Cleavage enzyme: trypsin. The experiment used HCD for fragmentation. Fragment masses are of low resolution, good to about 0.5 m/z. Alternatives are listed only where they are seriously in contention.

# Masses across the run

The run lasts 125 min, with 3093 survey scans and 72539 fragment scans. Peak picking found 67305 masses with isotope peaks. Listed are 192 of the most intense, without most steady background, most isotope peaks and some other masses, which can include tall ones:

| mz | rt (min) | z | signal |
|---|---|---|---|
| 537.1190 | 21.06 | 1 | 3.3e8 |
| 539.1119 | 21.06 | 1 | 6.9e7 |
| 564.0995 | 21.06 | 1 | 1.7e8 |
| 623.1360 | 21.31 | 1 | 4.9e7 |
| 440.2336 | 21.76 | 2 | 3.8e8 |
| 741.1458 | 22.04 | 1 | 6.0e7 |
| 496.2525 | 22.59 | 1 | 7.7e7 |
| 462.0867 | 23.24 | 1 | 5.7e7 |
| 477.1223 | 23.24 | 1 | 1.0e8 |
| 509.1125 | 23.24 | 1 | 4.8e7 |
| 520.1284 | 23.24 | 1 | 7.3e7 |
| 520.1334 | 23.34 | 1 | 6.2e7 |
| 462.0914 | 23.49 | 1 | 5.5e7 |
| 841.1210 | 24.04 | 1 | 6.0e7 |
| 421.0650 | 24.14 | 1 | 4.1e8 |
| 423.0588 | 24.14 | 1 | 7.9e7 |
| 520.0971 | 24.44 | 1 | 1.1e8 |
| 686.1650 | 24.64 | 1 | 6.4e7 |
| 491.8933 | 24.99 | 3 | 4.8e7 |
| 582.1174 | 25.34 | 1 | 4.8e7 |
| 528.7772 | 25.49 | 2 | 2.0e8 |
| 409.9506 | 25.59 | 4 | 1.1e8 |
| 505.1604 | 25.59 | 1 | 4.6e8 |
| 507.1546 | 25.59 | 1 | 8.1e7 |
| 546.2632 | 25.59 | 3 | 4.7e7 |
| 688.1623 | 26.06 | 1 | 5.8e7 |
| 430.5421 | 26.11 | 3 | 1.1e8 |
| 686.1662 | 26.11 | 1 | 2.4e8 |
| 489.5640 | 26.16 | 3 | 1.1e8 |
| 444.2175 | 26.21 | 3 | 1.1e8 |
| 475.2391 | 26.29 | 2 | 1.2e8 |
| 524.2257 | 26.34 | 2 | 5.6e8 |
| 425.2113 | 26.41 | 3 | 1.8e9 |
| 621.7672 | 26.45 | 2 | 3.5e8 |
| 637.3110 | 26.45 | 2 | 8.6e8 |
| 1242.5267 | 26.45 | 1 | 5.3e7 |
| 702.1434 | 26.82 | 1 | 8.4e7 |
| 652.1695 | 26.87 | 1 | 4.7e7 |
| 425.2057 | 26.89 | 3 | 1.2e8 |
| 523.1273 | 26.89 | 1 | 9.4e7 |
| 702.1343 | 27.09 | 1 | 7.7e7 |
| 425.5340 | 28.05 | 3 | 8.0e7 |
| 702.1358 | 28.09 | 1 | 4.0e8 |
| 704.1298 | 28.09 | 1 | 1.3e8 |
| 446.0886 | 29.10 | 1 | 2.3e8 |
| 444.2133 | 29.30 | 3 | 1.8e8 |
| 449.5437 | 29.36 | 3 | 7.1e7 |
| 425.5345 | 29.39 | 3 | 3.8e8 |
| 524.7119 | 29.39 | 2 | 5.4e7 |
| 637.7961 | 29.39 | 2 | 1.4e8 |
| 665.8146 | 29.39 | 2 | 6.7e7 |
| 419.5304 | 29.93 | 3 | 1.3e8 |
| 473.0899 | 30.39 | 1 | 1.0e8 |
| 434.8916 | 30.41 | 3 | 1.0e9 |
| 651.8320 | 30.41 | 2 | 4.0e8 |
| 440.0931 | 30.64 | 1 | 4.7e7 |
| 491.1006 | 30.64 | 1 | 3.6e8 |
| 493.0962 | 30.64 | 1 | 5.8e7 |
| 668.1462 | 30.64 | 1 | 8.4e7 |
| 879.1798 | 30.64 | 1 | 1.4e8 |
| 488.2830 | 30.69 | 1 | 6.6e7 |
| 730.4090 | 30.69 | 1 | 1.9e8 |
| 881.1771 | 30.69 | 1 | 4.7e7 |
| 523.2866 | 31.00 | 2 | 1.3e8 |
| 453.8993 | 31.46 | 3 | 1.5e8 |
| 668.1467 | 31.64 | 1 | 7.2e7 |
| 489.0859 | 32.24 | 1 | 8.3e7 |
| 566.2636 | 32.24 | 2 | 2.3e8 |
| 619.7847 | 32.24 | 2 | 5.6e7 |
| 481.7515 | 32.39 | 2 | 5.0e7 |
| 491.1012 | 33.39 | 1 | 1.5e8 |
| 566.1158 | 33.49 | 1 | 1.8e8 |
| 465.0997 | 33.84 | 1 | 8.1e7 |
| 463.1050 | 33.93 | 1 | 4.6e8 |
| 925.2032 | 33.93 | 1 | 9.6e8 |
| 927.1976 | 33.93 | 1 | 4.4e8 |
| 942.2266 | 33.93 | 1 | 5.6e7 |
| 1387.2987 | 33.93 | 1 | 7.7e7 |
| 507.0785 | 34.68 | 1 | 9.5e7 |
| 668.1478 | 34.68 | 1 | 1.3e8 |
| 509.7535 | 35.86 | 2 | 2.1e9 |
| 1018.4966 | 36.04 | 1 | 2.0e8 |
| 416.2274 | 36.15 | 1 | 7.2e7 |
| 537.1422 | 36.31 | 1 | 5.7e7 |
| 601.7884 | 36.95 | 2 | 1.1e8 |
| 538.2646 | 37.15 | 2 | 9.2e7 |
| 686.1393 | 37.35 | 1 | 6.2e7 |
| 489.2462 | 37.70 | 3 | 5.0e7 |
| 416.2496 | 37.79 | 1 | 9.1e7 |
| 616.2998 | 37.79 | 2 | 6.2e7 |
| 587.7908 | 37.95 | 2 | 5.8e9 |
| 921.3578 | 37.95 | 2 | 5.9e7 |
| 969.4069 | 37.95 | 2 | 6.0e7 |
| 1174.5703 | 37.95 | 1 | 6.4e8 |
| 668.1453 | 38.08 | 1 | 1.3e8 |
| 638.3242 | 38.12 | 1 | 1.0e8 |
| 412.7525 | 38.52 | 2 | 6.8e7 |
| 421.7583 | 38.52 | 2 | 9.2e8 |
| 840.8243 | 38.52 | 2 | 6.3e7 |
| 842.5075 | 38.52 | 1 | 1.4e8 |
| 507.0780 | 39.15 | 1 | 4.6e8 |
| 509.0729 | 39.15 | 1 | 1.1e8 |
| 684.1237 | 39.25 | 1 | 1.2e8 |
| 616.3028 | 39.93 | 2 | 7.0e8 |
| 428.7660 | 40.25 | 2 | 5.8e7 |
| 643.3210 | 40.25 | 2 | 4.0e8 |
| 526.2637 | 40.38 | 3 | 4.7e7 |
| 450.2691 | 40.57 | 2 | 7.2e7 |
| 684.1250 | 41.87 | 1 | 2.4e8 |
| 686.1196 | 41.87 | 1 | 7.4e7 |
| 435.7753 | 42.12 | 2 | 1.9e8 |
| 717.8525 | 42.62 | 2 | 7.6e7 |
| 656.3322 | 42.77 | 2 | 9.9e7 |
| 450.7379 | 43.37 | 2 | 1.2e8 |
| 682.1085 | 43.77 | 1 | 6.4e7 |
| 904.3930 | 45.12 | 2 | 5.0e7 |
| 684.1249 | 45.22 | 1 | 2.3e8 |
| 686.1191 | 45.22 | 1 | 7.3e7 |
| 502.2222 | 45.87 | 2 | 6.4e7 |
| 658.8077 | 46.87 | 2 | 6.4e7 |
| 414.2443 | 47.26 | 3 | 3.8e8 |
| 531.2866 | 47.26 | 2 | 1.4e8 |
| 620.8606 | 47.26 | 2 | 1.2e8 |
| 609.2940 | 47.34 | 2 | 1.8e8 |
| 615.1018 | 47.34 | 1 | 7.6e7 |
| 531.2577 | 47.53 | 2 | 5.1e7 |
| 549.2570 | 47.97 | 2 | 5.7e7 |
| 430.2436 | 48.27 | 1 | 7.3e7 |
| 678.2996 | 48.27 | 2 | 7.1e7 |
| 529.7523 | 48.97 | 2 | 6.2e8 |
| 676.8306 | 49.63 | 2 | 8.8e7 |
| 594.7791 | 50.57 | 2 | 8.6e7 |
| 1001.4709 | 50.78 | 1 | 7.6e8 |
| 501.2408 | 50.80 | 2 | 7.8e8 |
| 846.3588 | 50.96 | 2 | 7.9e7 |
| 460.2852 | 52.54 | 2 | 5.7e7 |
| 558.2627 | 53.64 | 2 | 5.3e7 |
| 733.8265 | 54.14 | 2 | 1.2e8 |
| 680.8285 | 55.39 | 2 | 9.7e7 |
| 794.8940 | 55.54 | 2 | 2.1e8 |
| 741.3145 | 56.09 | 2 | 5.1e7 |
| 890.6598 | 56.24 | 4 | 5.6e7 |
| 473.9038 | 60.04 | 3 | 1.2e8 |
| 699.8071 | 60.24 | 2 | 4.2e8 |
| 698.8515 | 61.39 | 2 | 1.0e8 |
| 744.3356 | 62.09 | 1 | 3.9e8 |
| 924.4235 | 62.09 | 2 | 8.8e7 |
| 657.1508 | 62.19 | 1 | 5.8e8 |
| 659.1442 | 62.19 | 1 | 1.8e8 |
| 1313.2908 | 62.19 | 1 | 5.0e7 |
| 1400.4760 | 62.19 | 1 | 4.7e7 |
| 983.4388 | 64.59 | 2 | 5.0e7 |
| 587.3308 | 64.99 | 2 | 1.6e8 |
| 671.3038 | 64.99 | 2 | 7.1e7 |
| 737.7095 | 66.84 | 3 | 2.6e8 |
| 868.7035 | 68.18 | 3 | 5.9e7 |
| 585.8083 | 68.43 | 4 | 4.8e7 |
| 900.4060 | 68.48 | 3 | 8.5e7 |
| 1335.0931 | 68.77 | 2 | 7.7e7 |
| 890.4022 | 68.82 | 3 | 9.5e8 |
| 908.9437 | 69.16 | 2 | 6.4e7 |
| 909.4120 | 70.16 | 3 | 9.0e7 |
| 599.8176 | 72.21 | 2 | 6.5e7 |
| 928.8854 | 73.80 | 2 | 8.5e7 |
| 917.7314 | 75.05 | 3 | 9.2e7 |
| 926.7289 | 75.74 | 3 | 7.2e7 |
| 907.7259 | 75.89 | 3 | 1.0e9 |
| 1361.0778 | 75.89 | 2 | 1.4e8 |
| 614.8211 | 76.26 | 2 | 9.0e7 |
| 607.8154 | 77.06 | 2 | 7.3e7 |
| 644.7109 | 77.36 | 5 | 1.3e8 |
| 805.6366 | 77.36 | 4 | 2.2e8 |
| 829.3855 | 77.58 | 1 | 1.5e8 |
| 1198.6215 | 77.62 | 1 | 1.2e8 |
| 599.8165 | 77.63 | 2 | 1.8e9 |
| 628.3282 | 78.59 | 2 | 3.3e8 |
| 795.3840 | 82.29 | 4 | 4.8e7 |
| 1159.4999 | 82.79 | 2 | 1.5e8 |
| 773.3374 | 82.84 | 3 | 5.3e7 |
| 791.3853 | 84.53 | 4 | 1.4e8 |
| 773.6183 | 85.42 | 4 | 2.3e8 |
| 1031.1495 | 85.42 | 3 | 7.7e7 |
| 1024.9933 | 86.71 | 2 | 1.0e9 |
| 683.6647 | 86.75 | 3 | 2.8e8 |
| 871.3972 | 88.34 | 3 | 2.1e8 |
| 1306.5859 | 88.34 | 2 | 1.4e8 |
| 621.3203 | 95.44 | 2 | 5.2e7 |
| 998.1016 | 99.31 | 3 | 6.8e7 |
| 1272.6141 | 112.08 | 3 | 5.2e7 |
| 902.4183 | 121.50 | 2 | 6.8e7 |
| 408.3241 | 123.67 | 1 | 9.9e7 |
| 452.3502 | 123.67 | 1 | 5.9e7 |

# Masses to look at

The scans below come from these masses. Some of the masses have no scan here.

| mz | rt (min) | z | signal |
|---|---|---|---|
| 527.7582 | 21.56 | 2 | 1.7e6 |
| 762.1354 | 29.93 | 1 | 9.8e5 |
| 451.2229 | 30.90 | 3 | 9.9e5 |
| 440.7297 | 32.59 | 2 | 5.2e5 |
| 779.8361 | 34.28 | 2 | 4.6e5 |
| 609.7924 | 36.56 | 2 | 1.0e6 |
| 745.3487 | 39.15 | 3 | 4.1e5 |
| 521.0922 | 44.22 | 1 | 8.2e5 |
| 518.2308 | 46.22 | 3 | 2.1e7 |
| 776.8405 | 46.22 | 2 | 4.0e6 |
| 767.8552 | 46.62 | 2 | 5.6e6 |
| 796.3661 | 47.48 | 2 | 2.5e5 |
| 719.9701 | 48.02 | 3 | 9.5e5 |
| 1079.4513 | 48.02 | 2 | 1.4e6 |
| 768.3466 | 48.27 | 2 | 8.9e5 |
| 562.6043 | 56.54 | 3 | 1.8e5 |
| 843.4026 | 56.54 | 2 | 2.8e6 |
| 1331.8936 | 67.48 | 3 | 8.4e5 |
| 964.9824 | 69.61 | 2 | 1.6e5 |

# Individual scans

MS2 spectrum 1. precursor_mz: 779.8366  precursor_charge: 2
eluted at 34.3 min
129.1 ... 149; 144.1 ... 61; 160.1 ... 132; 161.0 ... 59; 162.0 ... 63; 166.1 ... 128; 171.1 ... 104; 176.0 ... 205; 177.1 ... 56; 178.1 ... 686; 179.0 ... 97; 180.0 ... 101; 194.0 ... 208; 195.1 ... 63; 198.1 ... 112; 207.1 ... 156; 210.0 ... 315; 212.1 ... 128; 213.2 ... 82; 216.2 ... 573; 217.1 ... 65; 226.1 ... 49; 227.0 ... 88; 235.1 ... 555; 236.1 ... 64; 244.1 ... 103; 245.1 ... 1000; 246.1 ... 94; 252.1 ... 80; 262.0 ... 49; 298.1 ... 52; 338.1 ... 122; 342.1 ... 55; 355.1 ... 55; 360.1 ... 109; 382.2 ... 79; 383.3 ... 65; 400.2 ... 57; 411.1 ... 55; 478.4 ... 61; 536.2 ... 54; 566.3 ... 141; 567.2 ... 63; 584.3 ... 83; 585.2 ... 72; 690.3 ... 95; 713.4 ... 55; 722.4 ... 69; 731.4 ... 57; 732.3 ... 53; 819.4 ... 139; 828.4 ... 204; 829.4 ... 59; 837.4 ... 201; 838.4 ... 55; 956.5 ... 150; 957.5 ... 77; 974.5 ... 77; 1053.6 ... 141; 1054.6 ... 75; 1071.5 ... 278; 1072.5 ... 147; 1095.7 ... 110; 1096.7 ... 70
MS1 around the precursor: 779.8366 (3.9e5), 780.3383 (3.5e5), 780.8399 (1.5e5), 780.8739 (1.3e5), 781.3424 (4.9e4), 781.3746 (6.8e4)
Leading candidate: [Carbamidomethyl]-SVPHFSDEDKDPE
Reliability: 60%
Alternative assignments: none close
Fragment annotation: {"216.2": "a2", "226.1": "b2-H2O", "227.0": "y2-H2O or b2-NH3", "244.1": "b2", "245.1": "y2", "342.1": "y3-H2O", "360.1": "y3", "478.4": "b4", "956.5": "b8", "957.5": "b8 M+1", "1053.6": "b9-H2O", "1054.6": "b9-H2O M+1", "1071.5": "b9", "1072.5": "b9 M+1"}

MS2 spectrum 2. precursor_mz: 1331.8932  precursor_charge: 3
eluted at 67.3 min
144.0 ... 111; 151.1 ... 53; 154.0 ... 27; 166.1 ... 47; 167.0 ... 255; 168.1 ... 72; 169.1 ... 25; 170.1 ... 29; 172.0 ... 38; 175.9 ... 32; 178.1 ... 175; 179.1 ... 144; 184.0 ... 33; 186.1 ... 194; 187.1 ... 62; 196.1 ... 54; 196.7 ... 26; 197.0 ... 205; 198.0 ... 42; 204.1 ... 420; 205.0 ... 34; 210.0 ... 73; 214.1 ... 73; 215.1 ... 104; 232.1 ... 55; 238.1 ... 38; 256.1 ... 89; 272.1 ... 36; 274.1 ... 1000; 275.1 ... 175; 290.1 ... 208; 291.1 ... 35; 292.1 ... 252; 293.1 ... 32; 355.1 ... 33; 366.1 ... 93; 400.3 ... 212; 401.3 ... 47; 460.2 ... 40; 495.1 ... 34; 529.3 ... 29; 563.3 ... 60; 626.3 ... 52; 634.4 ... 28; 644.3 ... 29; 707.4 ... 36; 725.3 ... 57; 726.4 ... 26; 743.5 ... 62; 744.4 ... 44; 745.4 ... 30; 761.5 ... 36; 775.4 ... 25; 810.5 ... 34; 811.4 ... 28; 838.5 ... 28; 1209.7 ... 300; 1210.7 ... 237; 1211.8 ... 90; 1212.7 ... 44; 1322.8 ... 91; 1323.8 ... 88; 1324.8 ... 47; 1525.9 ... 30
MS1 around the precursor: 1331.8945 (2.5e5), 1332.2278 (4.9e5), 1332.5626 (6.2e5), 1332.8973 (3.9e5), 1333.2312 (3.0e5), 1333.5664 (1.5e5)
Leading candidate: C[Carbamidomethyl]ISGESVC[Carbamidomethyl]TQHC[Carbamidomethyl]PPLTC[Carbamidomethyl]AQGEVAVQEPGSC[Carbamidomethyl]C[Carbamidomethyl]PTC[Carbamidomethyl]R at M+1
Reliability: 50%
Alternative assignments: YQWVC[Carbamidomethyl]EQNAVQC[Carbamidomethyl]DNLTDQC[Carbamidomethyl]EKMVC[Carbamidomethyl]LC[Carbamidomethyl]DQEAAK (15%)
The evidence is split between these peptides.
Fragment annotation (first sequence): {"256.1": "b2-H2O", "274.1": "b2", "400.3": "b4-H2O", "401.3": "b4-H2O M+1", "529.3": "b5-H2O", "634.4": "b6", "761.5": "y13++"}

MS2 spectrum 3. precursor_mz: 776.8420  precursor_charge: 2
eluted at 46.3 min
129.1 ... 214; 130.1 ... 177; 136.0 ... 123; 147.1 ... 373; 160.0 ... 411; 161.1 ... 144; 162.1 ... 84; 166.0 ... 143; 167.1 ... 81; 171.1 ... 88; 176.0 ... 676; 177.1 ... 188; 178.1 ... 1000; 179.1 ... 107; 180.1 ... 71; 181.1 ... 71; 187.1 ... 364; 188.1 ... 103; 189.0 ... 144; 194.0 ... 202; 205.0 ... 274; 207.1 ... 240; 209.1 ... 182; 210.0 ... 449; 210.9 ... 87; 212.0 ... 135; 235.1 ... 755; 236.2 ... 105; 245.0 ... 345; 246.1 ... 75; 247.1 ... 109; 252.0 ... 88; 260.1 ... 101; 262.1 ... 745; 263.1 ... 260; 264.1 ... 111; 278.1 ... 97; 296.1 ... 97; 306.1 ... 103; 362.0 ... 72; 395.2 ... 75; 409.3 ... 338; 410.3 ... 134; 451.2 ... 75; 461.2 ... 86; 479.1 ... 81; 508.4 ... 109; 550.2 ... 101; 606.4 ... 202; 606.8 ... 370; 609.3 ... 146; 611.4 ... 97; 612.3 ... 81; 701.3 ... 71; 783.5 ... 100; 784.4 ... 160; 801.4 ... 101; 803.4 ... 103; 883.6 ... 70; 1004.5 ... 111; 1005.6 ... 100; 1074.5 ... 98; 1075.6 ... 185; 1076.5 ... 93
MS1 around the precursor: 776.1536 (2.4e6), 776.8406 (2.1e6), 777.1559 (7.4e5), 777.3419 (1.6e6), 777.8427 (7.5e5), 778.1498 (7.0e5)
Leading candidate: EDPHAC[Carbamidomethyl]YATVFDK
Reliability: 99%
Alternative assignments: none close
Fragment annotation: {"129.1": "y1-H2O", "136.0": "Imm-Y", "147.1": "y1", "245.0": "b2", "262.1": "y2", "409.3": "y3", "451.2": "a4", "461.2": "b4-H2O", "479.1": "b4", "508.4": "y4", "550.2": "b5", "606.4": "y10++", "609.3": "y5", "1074.5": "y9"}

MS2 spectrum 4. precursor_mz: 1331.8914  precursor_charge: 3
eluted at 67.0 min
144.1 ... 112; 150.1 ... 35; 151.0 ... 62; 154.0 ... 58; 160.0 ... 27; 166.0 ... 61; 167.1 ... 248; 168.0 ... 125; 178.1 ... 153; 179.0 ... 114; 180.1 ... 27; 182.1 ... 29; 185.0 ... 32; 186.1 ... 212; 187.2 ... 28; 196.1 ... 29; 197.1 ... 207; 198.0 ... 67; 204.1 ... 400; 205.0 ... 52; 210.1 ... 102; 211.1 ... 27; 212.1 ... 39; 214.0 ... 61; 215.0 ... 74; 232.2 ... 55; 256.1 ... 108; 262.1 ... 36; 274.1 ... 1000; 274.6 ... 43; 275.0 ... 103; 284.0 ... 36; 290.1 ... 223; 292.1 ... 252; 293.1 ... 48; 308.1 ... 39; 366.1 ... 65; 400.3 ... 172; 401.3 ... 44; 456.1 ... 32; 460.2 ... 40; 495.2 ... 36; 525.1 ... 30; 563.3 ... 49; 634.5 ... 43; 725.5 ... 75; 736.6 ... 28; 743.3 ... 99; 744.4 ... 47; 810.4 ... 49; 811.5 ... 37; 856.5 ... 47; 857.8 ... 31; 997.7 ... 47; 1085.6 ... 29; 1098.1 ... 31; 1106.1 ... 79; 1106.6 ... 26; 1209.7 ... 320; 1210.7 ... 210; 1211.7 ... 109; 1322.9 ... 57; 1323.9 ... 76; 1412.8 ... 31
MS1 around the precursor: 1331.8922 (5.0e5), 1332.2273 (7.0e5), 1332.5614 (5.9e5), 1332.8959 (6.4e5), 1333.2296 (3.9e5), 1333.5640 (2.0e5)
Leading candidate: unidentified

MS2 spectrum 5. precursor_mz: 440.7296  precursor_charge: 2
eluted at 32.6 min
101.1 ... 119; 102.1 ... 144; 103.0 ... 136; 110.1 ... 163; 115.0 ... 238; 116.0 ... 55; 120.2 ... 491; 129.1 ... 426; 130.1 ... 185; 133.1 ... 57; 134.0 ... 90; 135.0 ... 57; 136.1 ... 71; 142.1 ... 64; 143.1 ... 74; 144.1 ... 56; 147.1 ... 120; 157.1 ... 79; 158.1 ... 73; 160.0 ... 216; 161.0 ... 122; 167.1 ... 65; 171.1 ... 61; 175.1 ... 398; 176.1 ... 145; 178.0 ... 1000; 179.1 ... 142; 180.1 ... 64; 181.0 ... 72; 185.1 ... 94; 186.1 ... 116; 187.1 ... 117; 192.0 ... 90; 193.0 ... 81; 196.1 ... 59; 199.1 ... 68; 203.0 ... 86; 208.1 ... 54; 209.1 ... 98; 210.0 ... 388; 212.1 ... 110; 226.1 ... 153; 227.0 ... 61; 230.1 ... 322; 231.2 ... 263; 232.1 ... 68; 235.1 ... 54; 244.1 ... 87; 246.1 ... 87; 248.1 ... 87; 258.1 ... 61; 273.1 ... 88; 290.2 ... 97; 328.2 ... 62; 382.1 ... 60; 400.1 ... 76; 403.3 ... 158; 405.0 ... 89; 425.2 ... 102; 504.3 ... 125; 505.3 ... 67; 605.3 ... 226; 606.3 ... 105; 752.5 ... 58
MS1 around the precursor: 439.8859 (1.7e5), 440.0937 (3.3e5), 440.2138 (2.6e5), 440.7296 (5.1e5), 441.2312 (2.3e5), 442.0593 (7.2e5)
Leading candidate: QFTTLDR
Reliability: 98%
Alternative assignments: none close
Fragment annotation: {"101.1": "a1", "120.2": "Imm-F", "157.1": "y1-H2O", "175.1": "y1", "248.1": "a2", "258.1": "b2-H2O", "273.1": "y2-NH3", "290.2": "y2", "403.3": "y3", "504.3": "y4", "605.3": "y5", "606.3": "y5 M+1", "752.5": "y6"}

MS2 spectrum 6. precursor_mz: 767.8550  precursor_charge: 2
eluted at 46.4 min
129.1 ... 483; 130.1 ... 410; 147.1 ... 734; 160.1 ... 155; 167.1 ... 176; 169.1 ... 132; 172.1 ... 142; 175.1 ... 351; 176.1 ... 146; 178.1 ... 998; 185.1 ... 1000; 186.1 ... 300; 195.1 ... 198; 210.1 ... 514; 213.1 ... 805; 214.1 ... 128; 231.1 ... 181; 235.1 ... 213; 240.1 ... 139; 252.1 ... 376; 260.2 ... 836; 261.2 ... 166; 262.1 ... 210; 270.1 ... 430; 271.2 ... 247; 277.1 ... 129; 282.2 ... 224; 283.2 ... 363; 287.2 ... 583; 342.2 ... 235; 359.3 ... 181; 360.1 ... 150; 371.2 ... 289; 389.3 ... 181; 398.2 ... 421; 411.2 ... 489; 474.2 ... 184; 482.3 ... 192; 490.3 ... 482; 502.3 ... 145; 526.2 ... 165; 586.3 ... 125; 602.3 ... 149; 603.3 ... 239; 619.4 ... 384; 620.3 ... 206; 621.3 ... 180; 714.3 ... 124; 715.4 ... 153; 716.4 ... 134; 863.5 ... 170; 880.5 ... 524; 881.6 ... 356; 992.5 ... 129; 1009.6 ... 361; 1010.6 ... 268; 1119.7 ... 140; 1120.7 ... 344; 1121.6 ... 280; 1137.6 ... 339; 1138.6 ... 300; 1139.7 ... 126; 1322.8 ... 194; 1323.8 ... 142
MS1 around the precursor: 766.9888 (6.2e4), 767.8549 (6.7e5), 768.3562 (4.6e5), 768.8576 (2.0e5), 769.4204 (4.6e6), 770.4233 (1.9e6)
Leading candidate: DPGQQENFETELK
Reliability: 99%
Alternative assignments: none close
Fragment annotation: {"129.1": "y1-H2O", "147.1": "y1", "185.1": "a2", "195.1": "b2-H2O", "213.1": "b2", "252.1": "b3-H2O", "260.2": "y2", "270.1": "b3", "371.2": "y3-H2O", "389.3": "y3", "398.2": "b4", "490.3": "y4", "526.2": "b5", "602.3": "y5-NH3", "619.4": "y5", "620.3": "y5 M+1", "863.5": "y7-NH3", "880.5": "y7", "881.6": "y7 M+1", "992.5": "y8-NH3", "1009.6": "y8", "1010.6": "y8 M+1", "1119.7": "y9-H2O", "1137.6": "y9", "1138.6": "y9 M+1", "1322.8": "y11", "1323.8": "y11 M+1"}

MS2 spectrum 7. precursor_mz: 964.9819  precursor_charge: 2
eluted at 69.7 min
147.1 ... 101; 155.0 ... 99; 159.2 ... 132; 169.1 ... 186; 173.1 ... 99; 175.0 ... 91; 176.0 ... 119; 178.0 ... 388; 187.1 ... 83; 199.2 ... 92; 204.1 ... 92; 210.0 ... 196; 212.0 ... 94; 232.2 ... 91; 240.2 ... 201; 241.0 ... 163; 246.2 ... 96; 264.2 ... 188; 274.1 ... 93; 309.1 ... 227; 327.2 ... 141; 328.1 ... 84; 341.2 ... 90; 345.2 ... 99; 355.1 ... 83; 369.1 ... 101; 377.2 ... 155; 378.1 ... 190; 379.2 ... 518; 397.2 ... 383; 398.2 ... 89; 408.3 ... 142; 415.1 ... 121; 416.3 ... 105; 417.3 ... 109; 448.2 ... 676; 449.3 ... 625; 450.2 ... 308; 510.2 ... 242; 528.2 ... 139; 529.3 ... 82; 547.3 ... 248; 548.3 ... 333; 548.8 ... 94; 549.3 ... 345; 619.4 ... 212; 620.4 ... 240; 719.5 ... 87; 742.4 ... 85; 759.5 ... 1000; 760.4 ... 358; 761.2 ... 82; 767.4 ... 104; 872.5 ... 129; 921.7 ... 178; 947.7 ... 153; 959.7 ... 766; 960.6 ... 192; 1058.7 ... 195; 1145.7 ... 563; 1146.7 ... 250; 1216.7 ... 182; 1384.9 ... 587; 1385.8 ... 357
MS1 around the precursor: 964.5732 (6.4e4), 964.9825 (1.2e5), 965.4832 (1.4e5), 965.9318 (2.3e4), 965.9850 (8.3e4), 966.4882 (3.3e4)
Leading candidate: QESSLPAASVSLPVDSEGR
Reliability: 99%
Alternative assignments: none close
Fragment annotation: {"232.2": "y2", "240.2": "b2-H2O", "327.2": "b3-H2O", "345.2": "b3", "448.2": "y4", "742.4": "y7-NH3", "759.5": "y7", "760.4": "y7 M+1", "767.4": "b8-NH3", "872.5": "y8", "959.7": "y9", "960.6": "y9 M+1", "1058.7": "y10", "1145.7": "y11", "1146.7": "y11 M+1", "1216.7": "y12", "1384.9": "y14", "1385.8": "y14 M+1"}

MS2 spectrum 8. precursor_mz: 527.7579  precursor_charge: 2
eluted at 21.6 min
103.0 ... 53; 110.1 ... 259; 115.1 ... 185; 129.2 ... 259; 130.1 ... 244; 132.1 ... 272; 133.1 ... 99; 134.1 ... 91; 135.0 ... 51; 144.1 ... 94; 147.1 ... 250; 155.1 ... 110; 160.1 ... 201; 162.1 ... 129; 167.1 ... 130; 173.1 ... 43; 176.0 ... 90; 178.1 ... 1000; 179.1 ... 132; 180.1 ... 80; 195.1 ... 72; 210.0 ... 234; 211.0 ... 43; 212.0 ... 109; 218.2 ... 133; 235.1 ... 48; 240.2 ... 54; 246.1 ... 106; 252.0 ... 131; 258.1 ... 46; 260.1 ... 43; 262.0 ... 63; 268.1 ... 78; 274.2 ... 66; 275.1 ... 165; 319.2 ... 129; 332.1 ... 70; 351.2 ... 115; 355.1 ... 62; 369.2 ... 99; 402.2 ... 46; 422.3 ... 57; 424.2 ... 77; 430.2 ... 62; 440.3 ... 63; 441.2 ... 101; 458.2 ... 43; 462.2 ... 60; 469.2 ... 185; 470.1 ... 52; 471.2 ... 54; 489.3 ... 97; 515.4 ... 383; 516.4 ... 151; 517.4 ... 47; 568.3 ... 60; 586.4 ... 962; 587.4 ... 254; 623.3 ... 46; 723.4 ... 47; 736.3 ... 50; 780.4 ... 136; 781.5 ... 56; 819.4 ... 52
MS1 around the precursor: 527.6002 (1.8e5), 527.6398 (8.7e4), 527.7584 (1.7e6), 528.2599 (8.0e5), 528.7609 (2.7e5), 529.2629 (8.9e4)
Leading candidate: NC[Carbamidomethyl]GHPGITAK
Reliability: 99%
Alternative assignments: none close
Fragment annotation: {"110.1": "Imm-H", "129.2": "y1-H2O", "147.1": "y1", "218.2": "y2", "258.1": "b2-NH3", "275.1": "b2", "319.2": "y3", "332.1": "b3", "441.2": "a4", "469.2": "b4", "470.1": "b4 M+1", "489.3": "y5", "568.3": "y6-H2O", "586.4": "y6", "587.4": "y6 M+1", "623.3": "b6", "723.4": "y7", "736.3": "b7", "780.4": "y8", "781.5": "y8 M+1", "819.4": "b8-H2O"}

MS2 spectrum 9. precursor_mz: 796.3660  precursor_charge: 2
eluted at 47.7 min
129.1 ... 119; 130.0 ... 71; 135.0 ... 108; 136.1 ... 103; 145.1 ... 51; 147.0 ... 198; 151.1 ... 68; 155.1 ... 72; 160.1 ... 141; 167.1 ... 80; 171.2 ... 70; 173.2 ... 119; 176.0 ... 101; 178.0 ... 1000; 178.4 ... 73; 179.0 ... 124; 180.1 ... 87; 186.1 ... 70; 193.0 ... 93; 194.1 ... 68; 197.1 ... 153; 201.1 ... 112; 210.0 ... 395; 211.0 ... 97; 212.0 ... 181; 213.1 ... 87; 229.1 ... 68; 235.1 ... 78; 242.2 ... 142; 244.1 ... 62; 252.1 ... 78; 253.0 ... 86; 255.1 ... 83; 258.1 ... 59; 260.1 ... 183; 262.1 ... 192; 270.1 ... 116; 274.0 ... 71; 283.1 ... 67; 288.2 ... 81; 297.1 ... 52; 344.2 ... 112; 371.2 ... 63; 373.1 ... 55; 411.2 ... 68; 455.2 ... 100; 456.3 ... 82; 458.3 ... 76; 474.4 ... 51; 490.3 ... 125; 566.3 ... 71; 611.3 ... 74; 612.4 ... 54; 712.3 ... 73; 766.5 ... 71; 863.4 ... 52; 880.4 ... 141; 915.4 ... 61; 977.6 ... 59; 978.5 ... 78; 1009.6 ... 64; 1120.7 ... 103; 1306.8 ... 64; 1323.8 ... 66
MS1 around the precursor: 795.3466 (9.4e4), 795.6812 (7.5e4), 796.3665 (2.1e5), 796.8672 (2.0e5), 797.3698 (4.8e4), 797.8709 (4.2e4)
Leading candidate: [Carbamidomethyl]-DPGQQENFETELK
Reliability: 40%
Alternative assignments: D[Carbamidomethyl]PGQQENFETELK (15%)
Same sequence; the site is what is uncertain.
Fragment annotation (first sequence): {"129.1": "y1-H2O", "145.1": "a1", "147.0": "y1", "173.2": "b1", "242.2": "y2-H2O or a2", "252.1": "b2-H2O", "260.1": "y2", "270.1": "b2", "371.2": "y3-H2O", "455.2": "b4", "490.3": "y4", "566.3": "b5-NH3", "712.3": "b6", "766.5": "y6", "863.4": "y7-NH3", "880.4": "y7", "1009.6": "y8"}

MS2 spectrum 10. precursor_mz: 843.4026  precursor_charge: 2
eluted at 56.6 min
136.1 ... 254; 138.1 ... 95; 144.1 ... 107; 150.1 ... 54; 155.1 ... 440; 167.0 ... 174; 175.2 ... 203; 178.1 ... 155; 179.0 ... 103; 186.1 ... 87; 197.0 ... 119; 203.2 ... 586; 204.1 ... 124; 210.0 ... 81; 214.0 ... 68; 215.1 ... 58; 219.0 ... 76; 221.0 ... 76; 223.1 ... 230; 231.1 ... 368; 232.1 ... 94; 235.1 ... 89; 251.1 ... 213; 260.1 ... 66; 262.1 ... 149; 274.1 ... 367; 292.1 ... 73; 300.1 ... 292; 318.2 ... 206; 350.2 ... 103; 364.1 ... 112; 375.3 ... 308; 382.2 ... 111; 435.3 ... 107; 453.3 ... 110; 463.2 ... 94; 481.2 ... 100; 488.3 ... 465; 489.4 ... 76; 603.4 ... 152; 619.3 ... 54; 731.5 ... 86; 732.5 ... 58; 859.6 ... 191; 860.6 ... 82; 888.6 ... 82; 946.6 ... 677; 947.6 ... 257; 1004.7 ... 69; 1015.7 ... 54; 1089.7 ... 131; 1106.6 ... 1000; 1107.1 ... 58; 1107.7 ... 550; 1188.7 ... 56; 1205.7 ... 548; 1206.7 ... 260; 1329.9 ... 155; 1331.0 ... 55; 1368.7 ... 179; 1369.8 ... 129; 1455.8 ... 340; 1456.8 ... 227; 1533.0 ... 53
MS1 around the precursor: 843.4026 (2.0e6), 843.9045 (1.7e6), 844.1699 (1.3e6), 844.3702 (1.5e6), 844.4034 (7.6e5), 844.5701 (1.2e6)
Leading candidate: VMSYVC[Carbamidomethyl]SQQDILSR
Reliability: 99%
Alternative assignments: none close
Fragment annotation: {"136.1": "Imm-Y", "175.2": "y1", "203.2": "a2", "231.1": "b2", "262.1": "y2", "300.1": "b3-H2O", "318.2": "b3", "375.3": "y3", "453.3": "a4", "463.2": "b4-H2O", "481.2": "b4", "488.3": "y4", "489.4": "y4 M+1", "603.4": "y5", "731.5": "y6", "859.6": "y7", "860.6": "y7 M+1", "946.6": "y8", "947.6": "y8 M+1", "1089.7": "y9-NH3", "1106.6": "y9", "1188.7": "y10-NH3", "1205.7": "y10", "1206.7": "y10 M+1", "1368.7": "y11", "1369.8": "y11 M+1", "1455.8": "y12", "1456.8": "y12 M+1"}

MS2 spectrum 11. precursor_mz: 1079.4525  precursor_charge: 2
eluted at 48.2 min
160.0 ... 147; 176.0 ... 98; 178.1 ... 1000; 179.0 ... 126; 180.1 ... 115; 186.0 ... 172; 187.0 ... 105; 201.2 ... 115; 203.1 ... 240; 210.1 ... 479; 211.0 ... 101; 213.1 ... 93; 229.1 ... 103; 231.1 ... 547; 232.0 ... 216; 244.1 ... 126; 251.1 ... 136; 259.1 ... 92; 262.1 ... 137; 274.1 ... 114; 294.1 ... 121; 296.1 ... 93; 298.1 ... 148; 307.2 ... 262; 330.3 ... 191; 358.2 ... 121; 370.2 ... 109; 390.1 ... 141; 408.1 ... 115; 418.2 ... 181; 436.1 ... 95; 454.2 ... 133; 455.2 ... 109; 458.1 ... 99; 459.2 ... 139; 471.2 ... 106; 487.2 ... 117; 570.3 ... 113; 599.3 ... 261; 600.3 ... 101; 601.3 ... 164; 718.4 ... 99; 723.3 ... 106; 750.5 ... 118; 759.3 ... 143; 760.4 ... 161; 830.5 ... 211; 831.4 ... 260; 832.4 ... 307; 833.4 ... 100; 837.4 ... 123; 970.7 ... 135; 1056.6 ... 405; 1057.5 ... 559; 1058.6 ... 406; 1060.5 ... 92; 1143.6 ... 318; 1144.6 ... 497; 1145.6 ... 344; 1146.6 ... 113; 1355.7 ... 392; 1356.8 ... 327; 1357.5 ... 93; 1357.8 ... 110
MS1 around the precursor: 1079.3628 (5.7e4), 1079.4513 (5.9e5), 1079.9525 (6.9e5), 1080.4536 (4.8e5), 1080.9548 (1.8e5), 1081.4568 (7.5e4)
Leading candidate: TEVEEENALSPEAC[Carbamidomethyl]YEC[Carbamidomethyl]K
Reliability: 99%
Alternative assignments: none close
Fragment annotation: {"203.1": "a2", "213.1": "b2-H2O", "231.1": "b2", "307.2": "y2", "330.3": "b3", "418.2": "y3-H2O", "436.1": "y3", "459.2": "b4", "570.3": "b5-H2O", "599.3": "y4", "600.3": "y4 M+1", "759.3": "y5", "830.5": "y6", "831.4": "b7", "1056.6": "y8", "1143.6": "y9"}

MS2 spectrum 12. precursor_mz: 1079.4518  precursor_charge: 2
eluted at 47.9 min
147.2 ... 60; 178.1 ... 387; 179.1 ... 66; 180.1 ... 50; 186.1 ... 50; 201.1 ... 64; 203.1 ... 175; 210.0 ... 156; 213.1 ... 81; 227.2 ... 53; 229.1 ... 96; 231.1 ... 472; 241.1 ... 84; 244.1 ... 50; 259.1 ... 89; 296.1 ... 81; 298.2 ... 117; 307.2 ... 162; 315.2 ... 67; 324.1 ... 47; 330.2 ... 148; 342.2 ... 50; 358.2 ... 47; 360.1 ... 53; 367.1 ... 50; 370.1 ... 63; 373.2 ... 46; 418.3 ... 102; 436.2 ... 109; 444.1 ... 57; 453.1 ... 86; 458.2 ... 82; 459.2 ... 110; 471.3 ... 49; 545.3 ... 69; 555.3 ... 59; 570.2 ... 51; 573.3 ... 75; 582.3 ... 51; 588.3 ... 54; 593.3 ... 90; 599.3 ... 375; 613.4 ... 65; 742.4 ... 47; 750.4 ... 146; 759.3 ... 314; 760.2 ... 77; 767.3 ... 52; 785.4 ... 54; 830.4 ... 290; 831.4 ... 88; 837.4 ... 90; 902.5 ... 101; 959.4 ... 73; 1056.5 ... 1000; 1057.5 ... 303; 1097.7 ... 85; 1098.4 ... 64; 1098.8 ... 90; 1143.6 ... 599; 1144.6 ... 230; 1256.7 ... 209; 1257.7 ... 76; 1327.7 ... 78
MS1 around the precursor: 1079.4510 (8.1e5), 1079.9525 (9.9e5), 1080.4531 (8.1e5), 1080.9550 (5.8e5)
The same precursor as scan 11 and at about the same time. Shared peaks include that scan's b4, y2, y3, y4, y5, y6, y8 and y9.
Leading candidate: TEVEEENALSPEAC[Carbamidomethyl]YEC[Carbamidomethyl]K
Reliability: 99%
Alternative assignments: none close
Fragment annotation: {"147.2": "y1", "203.1": "a2", "213.1": "b2-H2O", "231.1": "b2", "307.2": "y2", "330.2": "b3", "418.3": "y3-H2O", "436.2": "y3", "459.2": "b4", "570.2": "b5-H2O", "582.3": "y4-NH3", "588.3": "b5", "599.3": "y4", "742.4": "y5-NH3", "759.3": "y5", "760.2": "y5 M+1", "830.4": "y6", "902.5": "b8", "959.4": "y7", "1056.5": "y8", "1057.5": "y8 M+1", "1143.6": "y9", "1144.6": "y9 M+1", "1256.7": "y10", "1257.7": "y10 M+1", "1327.7": "y11"}

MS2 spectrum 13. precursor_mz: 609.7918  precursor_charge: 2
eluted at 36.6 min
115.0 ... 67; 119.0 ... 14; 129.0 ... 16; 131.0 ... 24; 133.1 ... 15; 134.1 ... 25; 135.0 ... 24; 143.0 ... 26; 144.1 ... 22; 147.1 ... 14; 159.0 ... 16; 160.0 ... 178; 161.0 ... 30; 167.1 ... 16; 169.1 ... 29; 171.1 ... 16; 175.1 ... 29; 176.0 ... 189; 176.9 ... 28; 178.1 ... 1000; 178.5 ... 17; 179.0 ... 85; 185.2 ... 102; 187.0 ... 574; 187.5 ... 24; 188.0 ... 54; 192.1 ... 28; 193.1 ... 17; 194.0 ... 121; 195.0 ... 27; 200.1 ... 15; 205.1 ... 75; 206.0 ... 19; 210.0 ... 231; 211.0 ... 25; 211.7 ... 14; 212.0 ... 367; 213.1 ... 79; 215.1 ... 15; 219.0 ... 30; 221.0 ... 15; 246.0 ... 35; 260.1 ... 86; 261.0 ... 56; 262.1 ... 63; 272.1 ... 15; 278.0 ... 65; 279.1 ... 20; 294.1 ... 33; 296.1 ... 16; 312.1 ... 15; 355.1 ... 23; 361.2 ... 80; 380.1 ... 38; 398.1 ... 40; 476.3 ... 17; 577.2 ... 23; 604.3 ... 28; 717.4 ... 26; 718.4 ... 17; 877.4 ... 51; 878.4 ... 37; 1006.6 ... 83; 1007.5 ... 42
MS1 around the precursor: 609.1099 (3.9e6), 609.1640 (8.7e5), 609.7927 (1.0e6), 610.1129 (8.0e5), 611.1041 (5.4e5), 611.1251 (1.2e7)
Leading candidate: VLEC[Carbamidomethyl]LQDGER
Reliability: 85%
Alternative assignments: none close
Fragment annotation: {"175.1": "y1", "185.2": "a2", "361.2": "y3", "604.3": "y5", "717.4": "y6", "877.4": "y7", "878.4": "y7 M+1", "1006.6": "y8", "1007.5": "y8 M+1"}

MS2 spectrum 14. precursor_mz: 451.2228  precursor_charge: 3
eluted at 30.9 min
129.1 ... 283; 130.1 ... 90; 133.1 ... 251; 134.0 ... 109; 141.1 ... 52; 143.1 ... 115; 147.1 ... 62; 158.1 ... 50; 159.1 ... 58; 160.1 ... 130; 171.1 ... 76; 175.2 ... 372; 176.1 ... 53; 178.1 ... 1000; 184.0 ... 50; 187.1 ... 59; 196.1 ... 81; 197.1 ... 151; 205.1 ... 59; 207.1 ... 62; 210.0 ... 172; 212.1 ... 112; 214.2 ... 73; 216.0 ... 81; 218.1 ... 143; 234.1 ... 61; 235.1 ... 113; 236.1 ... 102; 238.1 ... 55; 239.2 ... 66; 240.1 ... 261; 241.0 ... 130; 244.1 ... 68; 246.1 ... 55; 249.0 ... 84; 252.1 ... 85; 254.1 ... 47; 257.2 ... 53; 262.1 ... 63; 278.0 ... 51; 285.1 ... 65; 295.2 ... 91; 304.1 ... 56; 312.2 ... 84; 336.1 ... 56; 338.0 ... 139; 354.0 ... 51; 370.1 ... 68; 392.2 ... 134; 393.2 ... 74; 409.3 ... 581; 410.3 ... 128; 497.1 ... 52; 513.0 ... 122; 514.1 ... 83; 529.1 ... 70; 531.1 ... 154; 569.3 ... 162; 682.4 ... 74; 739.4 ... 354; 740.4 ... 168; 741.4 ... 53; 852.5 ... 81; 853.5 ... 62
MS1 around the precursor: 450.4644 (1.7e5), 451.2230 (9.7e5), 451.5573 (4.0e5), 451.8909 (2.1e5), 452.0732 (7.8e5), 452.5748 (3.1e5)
Leading candidate: GGEQQLGLC[Carbamidomethyl]PHR
Reliability: 99%
Alternative assignments: none close
Fragment annotation: {"158.1": "y1-NH3", "175.2": "y1", "244.1": "b3", "295.2": "y2-NH3", "312.2": "y2", "392.2": "b8++ or y3-NH3", "409.3": "y3", "410.3": "y3 M+1", "569.3": "y4", "682.4": "y5", "739.4": "y6", "740.4": "y6 M+1", "852.5": "y7"}

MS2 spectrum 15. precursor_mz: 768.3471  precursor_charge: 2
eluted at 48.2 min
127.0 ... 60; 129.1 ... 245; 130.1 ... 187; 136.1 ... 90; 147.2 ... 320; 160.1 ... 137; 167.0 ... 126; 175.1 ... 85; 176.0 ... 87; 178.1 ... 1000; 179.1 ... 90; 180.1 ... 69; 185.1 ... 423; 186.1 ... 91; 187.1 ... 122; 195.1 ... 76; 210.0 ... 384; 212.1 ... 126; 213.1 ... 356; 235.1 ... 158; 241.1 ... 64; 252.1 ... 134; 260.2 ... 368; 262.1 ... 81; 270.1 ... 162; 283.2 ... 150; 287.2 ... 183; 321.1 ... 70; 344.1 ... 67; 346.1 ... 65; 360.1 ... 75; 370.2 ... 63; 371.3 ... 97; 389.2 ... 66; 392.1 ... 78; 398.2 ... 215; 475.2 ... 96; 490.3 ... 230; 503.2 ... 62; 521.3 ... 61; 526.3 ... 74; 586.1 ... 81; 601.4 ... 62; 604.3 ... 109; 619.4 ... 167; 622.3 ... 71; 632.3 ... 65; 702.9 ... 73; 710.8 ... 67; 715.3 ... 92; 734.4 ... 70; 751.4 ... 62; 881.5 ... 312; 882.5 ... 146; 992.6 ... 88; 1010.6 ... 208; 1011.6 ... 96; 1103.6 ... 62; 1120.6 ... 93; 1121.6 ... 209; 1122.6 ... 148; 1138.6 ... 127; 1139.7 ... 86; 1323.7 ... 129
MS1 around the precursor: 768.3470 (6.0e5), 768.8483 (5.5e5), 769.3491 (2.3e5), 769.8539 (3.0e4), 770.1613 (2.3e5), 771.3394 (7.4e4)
Relative to scan 6, this peptide measures about 0.98 Da heavier. The peaks in common include scan 6's b3, b4, b5, y1, y2, y3, y4 and y5.
Leading candidate: DPGQQEN[Deamidated]FETELK
Reliability: 95%
Alternative assignments: none close
Fragment annotation: {"129.1": "y1-H2O", "147.2": "y1", "185.1": "a2", "195.1": "b2-H2O", "213.1": "b2", "252.1": "b3-H2O", "260.2": "y2", "270.1": "b3", "370.2": "a4", "371.3": "y3-H2O", "389.2": "y3", "398.2": "b4", "490.3": "y4", "526.3": "b5", "601.4": "y5-H2O", "619.4": "y5", "710.8": "y12++", "881.5": "y7", "882.5": "y7 M+1", "992.6": "y8-H2O", "1010.6": "y8", "1011.6": "y8 M+1", "1120.6": "y9-H2O", "1121.6": "y9-NH3", "1122.6": "y9-NH3 M+1", "1138.6": "y9", "1139.7": "y9 M+1", "1323.7": "y11"}

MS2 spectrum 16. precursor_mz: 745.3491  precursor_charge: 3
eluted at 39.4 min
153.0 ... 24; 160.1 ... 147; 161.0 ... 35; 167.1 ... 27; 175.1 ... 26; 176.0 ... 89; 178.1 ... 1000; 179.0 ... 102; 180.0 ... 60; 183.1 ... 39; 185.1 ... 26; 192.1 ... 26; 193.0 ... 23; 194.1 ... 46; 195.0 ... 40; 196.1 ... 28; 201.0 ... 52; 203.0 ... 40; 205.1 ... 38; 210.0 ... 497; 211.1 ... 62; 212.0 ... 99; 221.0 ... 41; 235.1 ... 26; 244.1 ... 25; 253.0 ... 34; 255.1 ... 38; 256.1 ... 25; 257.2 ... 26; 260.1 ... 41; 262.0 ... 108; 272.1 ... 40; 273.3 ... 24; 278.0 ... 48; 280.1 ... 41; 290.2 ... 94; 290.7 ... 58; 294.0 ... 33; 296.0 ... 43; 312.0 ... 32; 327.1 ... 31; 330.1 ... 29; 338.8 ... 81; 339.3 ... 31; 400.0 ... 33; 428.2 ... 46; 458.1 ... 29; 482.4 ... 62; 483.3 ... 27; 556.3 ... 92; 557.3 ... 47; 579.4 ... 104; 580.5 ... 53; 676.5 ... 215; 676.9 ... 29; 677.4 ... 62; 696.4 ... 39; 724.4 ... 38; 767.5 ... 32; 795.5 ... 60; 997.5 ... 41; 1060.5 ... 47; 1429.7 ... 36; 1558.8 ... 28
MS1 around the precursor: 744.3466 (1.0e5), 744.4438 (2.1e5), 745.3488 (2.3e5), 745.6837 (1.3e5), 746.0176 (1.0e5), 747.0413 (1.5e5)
Leading candidate: VRGDQPAASDSDDDEPPPLPR
Reliability: 99%
Alternative assignments: none close
Fragment annotation: {"175.1": "y1", "272.1": "y2", "290.2": "y5++", "338.8": "y6++", "428.2": "b4", "482.4": "y4", "483.3": "y4 M+1", "556.3": "b5", "579.4": "y5", "580.5": "y5 M+1", "676.5": "y6", "676.9": "y12++", "696.4": "a7", "724.4": "b7", "767.5": "a8", "795.5": "b8", "997.5": "b10", "1429.7": "b14", "1558.8": "b15"}

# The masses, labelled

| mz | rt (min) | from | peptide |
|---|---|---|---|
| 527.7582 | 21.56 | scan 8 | NC[Carbamidomethyl]GHPGITAK |
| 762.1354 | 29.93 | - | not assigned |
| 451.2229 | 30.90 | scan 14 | GGEQQLGLC[Carbamidomethyl]PHR |
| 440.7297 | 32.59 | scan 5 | QFTTLDR |
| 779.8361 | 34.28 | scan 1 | [Carbamidomethyl]-SVPHFSDEDKDPE (uncertain) |
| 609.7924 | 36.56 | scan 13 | VLEC[Carbamidomethyl]LQDGER |
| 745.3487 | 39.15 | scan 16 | VRGDQPAASDSDDDEPPPLPR |
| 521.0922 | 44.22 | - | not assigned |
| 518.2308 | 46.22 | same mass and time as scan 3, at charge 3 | EDPHAC[Carbamidomethyl]YATVFDK |
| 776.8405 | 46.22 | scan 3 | EDPHAC[Carbamidomethyl]YATVFDK |
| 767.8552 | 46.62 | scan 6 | DPGQQENFETELK |
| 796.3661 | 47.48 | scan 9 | [Carbamidomethyl]-DPGQQENFETELK (only a guess) |
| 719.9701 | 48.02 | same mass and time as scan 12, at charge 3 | TEVEEENALSPEAC[Carbamidomethyl]YEC[Carbamidomethyl]K |
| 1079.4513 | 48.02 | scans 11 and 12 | TEVEEENALSPEAC[Carbamidomethyl]YEC[Carbamidomethyl]K |
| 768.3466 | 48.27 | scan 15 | DPGQQEN[Deamidated]FETELK |
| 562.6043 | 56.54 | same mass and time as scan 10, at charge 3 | VMSYVC[Carbamidomethyl]SQQDILSR |
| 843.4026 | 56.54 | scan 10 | VMSYVC[Carbamidomethyl]SQQDILSR |
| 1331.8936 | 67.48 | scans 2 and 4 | C[Carbamidomethyl]ISGESVC[Carbamidomethyl]TQHC[Carbamidomethyl]PPLTC[Carbamidomethyl]AQGEVAVQEPGSC[Carbamidomethyl]C[Carbamidomethyl]PTC[Carbamidomethyl]R at M+1 (uncertain) |
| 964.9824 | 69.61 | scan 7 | QESSLPAASVSLPVDSEGR |